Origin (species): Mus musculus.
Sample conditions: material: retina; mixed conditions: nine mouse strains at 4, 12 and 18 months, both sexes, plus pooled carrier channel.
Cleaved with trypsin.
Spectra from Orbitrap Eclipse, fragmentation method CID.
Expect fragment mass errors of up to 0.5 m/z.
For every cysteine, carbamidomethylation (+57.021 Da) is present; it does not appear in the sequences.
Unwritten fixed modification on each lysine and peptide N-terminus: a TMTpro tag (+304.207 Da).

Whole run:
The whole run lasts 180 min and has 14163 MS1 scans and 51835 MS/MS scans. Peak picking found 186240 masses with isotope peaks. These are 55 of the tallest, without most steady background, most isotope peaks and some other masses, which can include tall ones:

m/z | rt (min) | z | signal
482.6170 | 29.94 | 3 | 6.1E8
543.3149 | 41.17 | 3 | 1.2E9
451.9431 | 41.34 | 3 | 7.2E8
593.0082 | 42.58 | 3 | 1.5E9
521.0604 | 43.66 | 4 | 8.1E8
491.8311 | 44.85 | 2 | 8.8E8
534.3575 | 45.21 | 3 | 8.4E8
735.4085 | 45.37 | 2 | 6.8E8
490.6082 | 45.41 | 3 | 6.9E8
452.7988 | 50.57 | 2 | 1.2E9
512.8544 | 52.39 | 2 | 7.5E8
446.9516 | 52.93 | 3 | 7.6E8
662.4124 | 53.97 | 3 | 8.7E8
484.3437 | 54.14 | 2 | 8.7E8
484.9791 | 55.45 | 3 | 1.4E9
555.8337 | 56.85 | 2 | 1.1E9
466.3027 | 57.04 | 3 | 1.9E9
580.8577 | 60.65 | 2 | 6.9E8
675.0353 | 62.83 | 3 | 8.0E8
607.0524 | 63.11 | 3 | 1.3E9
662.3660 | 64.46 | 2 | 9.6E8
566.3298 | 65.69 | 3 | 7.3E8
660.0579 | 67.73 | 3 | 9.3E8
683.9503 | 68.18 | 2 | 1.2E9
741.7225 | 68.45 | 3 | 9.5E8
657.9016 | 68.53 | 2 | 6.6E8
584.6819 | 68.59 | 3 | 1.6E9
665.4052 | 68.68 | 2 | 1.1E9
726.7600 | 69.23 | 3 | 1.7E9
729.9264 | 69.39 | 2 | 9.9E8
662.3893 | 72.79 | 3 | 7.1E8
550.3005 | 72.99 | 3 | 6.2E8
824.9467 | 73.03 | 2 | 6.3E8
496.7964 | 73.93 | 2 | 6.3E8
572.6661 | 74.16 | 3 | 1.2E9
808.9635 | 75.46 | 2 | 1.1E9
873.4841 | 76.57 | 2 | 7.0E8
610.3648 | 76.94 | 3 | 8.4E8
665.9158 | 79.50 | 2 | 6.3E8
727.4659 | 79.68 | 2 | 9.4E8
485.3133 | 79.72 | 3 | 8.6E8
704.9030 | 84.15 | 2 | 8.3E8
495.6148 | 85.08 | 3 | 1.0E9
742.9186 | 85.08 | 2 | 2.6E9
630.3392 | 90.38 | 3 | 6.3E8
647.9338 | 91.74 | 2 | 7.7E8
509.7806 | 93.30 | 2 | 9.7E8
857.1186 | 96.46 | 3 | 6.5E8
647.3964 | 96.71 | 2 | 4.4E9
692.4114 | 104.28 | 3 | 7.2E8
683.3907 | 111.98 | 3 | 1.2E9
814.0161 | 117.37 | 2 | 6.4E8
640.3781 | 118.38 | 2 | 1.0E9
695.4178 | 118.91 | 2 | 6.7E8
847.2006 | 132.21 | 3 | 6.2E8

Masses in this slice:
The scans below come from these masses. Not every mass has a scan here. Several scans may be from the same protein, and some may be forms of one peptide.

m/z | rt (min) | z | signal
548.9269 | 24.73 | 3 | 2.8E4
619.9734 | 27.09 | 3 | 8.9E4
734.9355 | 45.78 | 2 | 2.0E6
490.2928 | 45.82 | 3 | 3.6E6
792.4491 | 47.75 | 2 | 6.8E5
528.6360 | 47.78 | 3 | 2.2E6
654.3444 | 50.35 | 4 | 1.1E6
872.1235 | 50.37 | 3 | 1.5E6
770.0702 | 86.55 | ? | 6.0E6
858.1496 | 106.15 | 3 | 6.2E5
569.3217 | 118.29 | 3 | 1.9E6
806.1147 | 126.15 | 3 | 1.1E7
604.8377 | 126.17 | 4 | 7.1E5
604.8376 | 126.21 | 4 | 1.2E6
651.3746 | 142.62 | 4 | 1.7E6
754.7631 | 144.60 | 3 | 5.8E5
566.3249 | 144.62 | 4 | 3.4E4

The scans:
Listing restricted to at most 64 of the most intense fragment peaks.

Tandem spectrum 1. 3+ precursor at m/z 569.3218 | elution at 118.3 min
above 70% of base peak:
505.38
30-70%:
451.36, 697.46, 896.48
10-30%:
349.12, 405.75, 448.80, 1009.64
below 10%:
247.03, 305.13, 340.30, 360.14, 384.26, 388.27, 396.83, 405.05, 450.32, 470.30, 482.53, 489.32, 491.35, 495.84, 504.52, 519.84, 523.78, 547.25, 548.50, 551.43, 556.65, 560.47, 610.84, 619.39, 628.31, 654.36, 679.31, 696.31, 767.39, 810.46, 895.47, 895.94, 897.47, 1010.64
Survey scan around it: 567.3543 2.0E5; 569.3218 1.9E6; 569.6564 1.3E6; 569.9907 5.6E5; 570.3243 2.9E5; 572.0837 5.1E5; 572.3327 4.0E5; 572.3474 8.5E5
Best match: WYLEIMDK 99%
Source protein: Zinc finger protein 512 (Znf512, Q69Z99)
Annotated peaks:
* 349.12 = y3 2+
* 384.26 = b3 2+
* 405.75 = y4 2+
* 448.80 = b4 2+
* 451.36 = y1
* 491.35 = b1
* 505.38 = b5 2+
* 548.50 = y2-H2O
* 628.31 = b7 2+
* 654.36 = b2
* 679.31 = y3-H2O
* 697.46 = y3
* 767.39 = b3
* 810.46 = y4
* 896.48 = b4
* 897.47 = b4 isotope
* 1009.64 = b5
* 1010.64 = b5 isotope

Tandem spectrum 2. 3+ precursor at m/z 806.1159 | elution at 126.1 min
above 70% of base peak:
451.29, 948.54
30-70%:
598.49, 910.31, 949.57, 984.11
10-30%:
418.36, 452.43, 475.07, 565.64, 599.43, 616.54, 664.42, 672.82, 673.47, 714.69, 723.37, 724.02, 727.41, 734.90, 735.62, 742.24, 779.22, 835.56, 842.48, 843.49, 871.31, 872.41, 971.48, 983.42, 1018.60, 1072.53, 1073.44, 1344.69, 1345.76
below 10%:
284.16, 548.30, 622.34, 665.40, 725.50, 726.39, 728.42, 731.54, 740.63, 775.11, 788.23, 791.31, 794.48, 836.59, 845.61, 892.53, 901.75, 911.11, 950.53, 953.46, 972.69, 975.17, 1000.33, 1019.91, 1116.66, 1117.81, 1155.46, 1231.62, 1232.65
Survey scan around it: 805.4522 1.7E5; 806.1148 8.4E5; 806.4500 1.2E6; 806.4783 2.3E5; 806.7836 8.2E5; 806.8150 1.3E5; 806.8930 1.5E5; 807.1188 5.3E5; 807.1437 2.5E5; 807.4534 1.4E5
Best match: LFVGNLPADITEDEFK 99%
Source protein: Splicing factor, proline- and glutamine-rich (Sfpq, Q8VIJ6)
Annotated peaks:
* 418.36 = b1
* 451.29 = y1
* 452.43 = y1 isotope
* 598.49 = y2
* 599.43 = y2 isotope
* 616.54 = b9 2+
* 664.42 = b3
* 665.40 = b3 isotope
* 672.82 = b10 2+
* 723.37 = b11 2+
* 727.41 = y3
* 728.42 = y3 isotope
* 734.90 = y10 2+
* 788.23 = b12 2+
* 791.31 = y11 2+
* 835.56 = b5
* 836.59 = b5 isotope
* 842.48 = y4
* 843.49 = y4 isotope
* 845.61 = b13 2+
* 910.31 = b14 2+
* 948.54 = b6
* 949.57 = b6 isotope
* 953.46 = y5-H2O
* 971.48 = y5
* 983.42 = b15 2+
* 1072.53 = y6
* 1073.44 = y6 isotope
* 1116.66 = b8
* 1231.62 = b9
* 1232.65 = b9 isotope
* 1344.69 = b10
* 1345.76 = b10 isotope

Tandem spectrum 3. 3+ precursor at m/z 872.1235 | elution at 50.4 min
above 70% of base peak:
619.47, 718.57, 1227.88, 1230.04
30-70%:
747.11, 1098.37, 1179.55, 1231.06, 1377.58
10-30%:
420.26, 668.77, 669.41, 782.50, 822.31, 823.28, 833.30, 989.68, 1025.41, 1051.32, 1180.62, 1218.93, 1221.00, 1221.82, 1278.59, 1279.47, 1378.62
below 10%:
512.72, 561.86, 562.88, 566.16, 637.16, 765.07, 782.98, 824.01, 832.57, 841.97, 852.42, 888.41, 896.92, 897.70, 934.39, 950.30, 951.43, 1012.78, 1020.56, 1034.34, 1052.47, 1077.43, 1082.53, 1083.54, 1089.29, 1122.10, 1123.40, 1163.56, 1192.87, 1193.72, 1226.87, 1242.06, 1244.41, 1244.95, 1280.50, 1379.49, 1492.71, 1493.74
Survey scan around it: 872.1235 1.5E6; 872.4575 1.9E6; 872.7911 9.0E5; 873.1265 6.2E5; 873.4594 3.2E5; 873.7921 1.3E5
Best match: DGNKVDVVGATQGQAGSCSR 99%
Source protein: Eukaryotic translation initiation factor 4B (Eif4b, Q8BGD9)
Annotated peaks:
* 420.26 = b1
* 566.16 = y5
* 619.47 = b6 2+
* 637.16 = y6
* 668.77 = b7 2+
* 718.57 = b8 2+
* 747.11 = y15 2+ or b9 2+
* 782.50 = b10 2+
* 822.31 = y8
* 823.28 = y8 isotope
* 824.01 = b11-H2O 2+
* 833.30 = b11 2+
* 896.92 = b12 2+
* 950.30 = y9
* 989.68 = b14 2+
* 1012.78 = y17 2+
* 1025.41 = b15 2+
* 1051.32 = y10
* 1052.47 = y10 isotope
* 1098.37 = y19 2+
* 1179.55 = y12
* 1180.62 = y12 isotope
* 1221.00 = b19 2+
* 1278.59 = y13
* 1377.58 = y14
* 1378.62 = y14 isotope

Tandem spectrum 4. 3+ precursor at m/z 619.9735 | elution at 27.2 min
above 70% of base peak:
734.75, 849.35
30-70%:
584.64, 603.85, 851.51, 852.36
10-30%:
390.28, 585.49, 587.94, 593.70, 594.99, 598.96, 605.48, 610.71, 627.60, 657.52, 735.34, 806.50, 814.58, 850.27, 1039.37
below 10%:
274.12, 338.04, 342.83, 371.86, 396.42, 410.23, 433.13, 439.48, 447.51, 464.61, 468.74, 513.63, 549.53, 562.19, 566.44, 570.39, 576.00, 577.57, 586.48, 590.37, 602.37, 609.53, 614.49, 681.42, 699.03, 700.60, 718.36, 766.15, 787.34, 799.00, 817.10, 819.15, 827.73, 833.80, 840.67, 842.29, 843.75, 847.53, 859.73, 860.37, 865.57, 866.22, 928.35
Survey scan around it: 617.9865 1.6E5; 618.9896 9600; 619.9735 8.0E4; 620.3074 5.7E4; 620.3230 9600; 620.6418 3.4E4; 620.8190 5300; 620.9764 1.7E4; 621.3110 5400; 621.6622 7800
Best match: unassigned

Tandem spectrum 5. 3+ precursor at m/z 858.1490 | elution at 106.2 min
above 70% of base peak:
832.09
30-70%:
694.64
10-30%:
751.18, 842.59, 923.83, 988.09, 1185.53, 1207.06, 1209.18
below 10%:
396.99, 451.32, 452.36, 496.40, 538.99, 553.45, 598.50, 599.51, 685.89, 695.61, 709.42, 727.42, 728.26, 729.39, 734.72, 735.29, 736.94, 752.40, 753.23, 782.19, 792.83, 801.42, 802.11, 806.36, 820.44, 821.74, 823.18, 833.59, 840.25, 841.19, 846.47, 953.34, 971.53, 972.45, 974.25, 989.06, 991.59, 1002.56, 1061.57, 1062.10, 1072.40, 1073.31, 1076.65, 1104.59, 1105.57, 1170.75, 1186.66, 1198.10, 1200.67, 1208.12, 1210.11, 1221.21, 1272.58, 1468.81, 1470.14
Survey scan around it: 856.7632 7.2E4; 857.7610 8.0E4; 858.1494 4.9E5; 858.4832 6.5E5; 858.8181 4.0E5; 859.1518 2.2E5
Against scan 2, the neutral mass is about 156.10 Da heavier. Shared peaks include that scan's y1, y2, y3, y4, y5 and y6. Moved by the same mass, divided by the ion's charge: scan 2's b5 to 991.59 (b6 here), b6 to 1104.59 (b7 here), b8 to 1272.58 (b9 here), b9 2+ to 694.64 (b10 2+ here), b10 2+ to 751.18 (b11 2+ here).
Best match: RLFVGNLPADITEDEFK 99%
Source protein: Splicing factor, proline- and glutamine-rich (Sfpq, Q8VIJ6)
Annotated peaks:
* 451.32 = y1
* 452.36 = y1 isotope
* 496.40 = b6 2+
* 598.50 = y2
* 599.51 = y2 isotope
* 694.64 = b10 2+
* 709.42 = y3-H2O
* 727.42 = y3
* 728.26 = y3 isotope
* 751.18 = b11 2+
* 801.42 = b12 2+
* 842.59 = y4
* 923.83 = b14 2+
* 971.53 = y5
* 972.45 = y5 isotope
* 988.09 = b15 2+
* 991.59 = b6
* 1061.57 = b16 2+
* 1072.40 = y6
* 1073.31 = y6 isotope
* 1104.59 = b7
* 1105.57 = b7 isotope
* 1185.53 = y7
* 1186.66 = y7 isotope
* 1272.58 = b9
* 1468.81 = y10

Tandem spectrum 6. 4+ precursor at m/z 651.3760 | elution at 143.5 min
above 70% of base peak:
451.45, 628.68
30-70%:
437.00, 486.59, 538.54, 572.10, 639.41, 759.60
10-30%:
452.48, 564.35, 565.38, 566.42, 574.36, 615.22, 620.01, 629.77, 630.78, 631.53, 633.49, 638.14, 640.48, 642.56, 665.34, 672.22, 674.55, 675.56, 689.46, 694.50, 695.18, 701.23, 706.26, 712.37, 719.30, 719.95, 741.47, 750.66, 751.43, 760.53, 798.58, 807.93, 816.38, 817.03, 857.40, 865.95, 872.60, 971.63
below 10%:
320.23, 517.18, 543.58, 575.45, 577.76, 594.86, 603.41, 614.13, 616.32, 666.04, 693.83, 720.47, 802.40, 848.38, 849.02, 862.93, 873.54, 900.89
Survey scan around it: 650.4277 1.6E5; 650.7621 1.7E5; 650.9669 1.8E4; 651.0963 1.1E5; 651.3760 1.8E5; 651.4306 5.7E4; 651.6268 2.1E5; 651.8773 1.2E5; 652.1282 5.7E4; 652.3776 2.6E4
Best match: VLELIVNGISINCAYTSK 99%
Source protein: Plasma membrane calcium-transporting ATPase 4 (Atp2b4, Q6Q477)
Annotated peaks:
* 320.23 = y3 2+
* 451.45 = y1
* 452.48 = y1 isotope
* 486.59 = b6 2+
* 538.54 = y2
* 543.58 = b7 2+
* 572.10 = b8 2+
* 628.68 = b9 2+
* 639.41 = y3
* 640.48 = y3 isotope
* 672.22 = b10 2+
* 674.55 = y9 2+
* 759.60 = b4 or y11 2+
* 802.40 = y4
* 865.95 = y13 2+ or b13 2+
* 872.60 = b5
* 971.63 = b6

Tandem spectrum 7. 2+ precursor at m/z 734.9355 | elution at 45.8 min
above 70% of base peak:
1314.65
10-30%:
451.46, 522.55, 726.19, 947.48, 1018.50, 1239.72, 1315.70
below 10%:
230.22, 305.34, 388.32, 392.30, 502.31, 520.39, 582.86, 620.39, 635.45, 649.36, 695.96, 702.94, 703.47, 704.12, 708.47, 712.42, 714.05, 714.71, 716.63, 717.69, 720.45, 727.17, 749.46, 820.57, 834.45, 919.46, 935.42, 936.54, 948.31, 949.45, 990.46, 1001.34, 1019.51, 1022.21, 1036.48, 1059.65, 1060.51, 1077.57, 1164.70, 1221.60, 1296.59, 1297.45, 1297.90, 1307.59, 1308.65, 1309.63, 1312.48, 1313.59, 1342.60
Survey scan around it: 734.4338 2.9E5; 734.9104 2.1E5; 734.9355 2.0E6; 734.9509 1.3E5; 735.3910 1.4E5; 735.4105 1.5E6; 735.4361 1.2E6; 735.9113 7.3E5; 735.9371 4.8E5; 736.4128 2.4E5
Best match: SQEANLAK 99%
Source protein: Emopamil-binding protein-like (Ebpl, Q9D0P0)
Annotated peaks:
* 392.30 = b1
* 451.46 = y1
* 520.39 = b2
* 522.55 = y2
* 635.45 = y3
* 649.36 = b3
* 720.45 = b4
* 726.19 = prec-H2O 2+
* 749.46 = y4
* 820.57 = y5
* 834.45 = b5
* 919.46 = a6
* 947.48 = b6
* 948.31 = b6 isotope
* 949.45 = y6
* 1018.50 = b7
* 1019.51 = b7 isotope
* 1077.57 = y7

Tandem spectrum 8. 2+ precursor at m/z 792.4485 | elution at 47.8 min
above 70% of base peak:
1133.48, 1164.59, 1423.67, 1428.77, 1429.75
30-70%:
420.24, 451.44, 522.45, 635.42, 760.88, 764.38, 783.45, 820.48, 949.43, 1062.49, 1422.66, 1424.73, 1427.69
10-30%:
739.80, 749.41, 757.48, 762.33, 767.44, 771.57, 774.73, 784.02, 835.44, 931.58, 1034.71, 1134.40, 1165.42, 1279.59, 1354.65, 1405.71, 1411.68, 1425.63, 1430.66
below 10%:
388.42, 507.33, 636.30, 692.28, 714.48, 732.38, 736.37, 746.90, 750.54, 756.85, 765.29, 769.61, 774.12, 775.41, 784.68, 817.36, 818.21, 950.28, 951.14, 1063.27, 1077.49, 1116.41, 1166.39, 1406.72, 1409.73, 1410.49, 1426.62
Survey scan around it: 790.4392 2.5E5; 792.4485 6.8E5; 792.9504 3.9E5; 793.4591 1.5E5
Compared with scan 7, this peptide measures about 115.03 Da heavier. The peaks in common include scan 7's y1, y2, y3, y4, y5 and y7. Moved by the same mass: that scan's b1 to 507.33 (b2 here), b3 to 764.38 (b4 here), b4 to 835.44 (b5 here), b6 to 1062.49 (b7 here), b7 to 1133.48 (b8 here).
Best match: DSQEANLAK 99%
Source protein: Emopamil-binding protein-like (Ebpl, Q9D0P0)
Annotated peaks:
* 420.24 = b1
* 451.44 = y1
* 507.33 = b2
* 522.45 = y2
* 635.42 = y3
* 636.30 = y3 isotope
* 732.38 = y4-NH3
* 736.37 = a4
* 749.41 = y4
* 750.54 = y4 isotope
* 764.38 = b4
* 765.29 = b4 isotope
* 783.45 = prec-H2O 2+
* 817.36 = b5-H2O
* 820.48 = y5
* 835.44 = b5
* 949.43 = b6 or y6
* 1062.49 = b7
* 1077.49 = y7
* 1116.41 = b8-NH3
* 1133.48 = b8
* 1134.40 = b8 isotope
* 1164.59 = y8
* 1165.42 = y8 isotope

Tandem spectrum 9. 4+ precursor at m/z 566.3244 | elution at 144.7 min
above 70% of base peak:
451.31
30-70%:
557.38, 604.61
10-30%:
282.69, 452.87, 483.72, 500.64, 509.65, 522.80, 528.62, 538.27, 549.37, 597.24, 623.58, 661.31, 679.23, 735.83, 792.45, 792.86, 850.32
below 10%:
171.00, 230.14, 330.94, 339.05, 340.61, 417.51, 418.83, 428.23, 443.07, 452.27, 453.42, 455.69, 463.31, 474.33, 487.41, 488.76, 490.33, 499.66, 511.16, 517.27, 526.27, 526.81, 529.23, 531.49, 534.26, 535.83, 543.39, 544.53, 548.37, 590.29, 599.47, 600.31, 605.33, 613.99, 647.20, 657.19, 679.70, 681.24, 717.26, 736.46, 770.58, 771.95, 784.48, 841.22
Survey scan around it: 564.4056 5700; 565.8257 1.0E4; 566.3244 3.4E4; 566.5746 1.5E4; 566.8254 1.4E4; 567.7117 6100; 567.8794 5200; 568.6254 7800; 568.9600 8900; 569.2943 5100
Best match: SYLENPAFMLLDLK 90%
Source protein: Lipoamide acyltransferase component of branched-chain alpha-keto acid dehydrogenase complex, mitochondrial (Dbt, P53395)
Annotated peaks:
* 282.69 = y2 2+
* 451.31 = y1
* 452.27 = y1 isotope
* 531.49 = b7-H2O 2+
* 604.61 = b8-H2O 2+
* 613.99 = b8 2+
* 661.31 = y3-H2O
* 679.23 = y3 or b9 2+
* 735.83 = b10 2+
* 792.45 = y4
* 850.32 = b12 2+

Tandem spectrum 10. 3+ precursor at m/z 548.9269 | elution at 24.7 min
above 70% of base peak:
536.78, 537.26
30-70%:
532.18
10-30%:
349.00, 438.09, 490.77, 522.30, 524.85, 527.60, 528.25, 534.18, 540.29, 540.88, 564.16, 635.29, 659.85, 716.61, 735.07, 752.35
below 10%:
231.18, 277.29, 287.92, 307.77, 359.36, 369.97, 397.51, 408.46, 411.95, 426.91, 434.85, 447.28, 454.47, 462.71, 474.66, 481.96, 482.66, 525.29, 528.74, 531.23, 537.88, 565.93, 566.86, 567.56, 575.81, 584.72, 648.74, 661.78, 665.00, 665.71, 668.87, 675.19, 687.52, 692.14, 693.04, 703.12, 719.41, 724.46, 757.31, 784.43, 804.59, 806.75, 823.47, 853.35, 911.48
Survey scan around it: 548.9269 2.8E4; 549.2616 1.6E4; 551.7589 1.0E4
Best match: EDDASASTSQSSR 85%
Source protein: Eukaryotic translation initiation factor 4B (Eif4b, Q8BGD9)
Annotated peaks:
* 349.00 = y3
* 438.09 = b6-H2O 2+
* 490.77 = b7 2+
* 531.23 = b2-H2O
* 532.18 = b8-H2O 2+
* 564.16 = y5
* 584.72 = b9 2+
* 648.74 = b10 2+
* 752.35 = y7

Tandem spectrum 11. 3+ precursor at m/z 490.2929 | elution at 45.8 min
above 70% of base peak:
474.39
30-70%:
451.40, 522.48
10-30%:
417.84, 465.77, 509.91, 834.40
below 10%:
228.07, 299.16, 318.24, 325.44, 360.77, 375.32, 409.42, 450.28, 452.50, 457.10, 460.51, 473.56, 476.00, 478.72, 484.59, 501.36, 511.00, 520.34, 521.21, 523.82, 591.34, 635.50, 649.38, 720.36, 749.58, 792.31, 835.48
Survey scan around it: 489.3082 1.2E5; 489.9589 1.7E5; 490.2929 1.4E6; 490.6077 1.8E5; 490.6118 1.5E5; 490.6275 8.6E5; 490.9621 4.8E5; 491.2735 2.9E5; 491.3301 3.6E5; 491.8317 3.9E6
The same neutral mass as scan 7, at another charge and at about the same time. Shared peaks include that scan's b3, b4, b5, y1, y2, y3 and y4.
Best match: SQEANLAK 99%
Source protein: Emopamil-binding protein-like (Ebpl, Q9D0P0)
Annotated peaks:
* 318.24 = y3 2+
* 360.77 = b4 2+
* 375.32 = y4 2+
* 417.84 = b5 2+
* 451.40 = y1
* 452.50 = y1 isotope
* 474.39 = b6 2+
* 509.91 = b7 2+
* 522.48 = y2
* 635.50 = y3
* 649.38 = b3
* 720.36 = b4
* 749.58 = y4
* 834.40 = b5
* 835.48 = b5 isotope

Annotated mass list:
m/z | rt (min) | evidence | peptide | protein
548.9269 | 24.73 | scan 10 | EDDASASTSQSSR | Eif4b
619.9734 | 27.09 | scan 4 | unassigned | -
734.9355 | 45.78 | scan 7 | SQEANLAK | Ebpl
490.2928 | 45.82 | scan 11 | SQEANLAK | Ebpl
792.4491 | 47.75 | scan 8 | DSQEANLAK | Ebpl
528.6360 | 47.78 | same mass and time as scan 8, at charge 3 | DSQEANLAK | Ebpl
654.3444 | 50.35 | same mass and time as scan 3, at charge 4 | DGNKVDVVGATQGQAGSCSR | Eif4b
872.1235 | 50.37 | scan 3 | DGNKVDVVGATQGQAGSCSR | Eif4b
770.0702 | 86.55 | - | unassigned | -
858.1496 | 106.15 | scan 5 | RLFVGNLPADITEDEFK | Sfpq
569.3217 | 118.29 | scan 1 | WYLEIMDK | Znf512
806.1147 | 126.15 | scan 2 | LFVGNLPADITEDEFK | Sfpq
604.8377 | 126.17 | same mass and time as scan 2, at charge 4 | LFVGNLPADITEDEFK | Sfpq
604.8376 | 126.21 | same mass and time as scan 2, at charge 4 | LFVGNLPADITEDEFK | Sfpq
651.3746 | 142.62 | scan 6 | VLELIVNGISINCAYTSK | Atp2b4
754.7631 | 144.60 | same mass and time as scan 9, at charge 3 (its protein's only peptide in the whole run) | SYLENPAFMLLDLK | Dbt (rests on one peptide)
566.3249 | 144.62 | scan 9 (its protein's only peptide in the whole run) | SYLENPAFMLLDLK | Dbt (rests on one peptide)

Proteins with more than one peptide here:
- Scans 2 and 5: 2 peptides of Splicing factor, proline- and glutamine-rich (Sfpq, Q8VIJ6). These scans cover residues 290-306 of its 699 residues.
- Scans 3 and 10: 2 peptides of Eukaryotic translation initiation factor 4B (Eif4b, Q8BGD9). These scans cover residues 344-356 and 526-545 of its 611 residues.
- Scans 7, 8 and 11: 2 peptides of Emopamil-binding protein-like (Ebpl, Q9D0P0). These scans cover residues 195-203 of its 206 residues.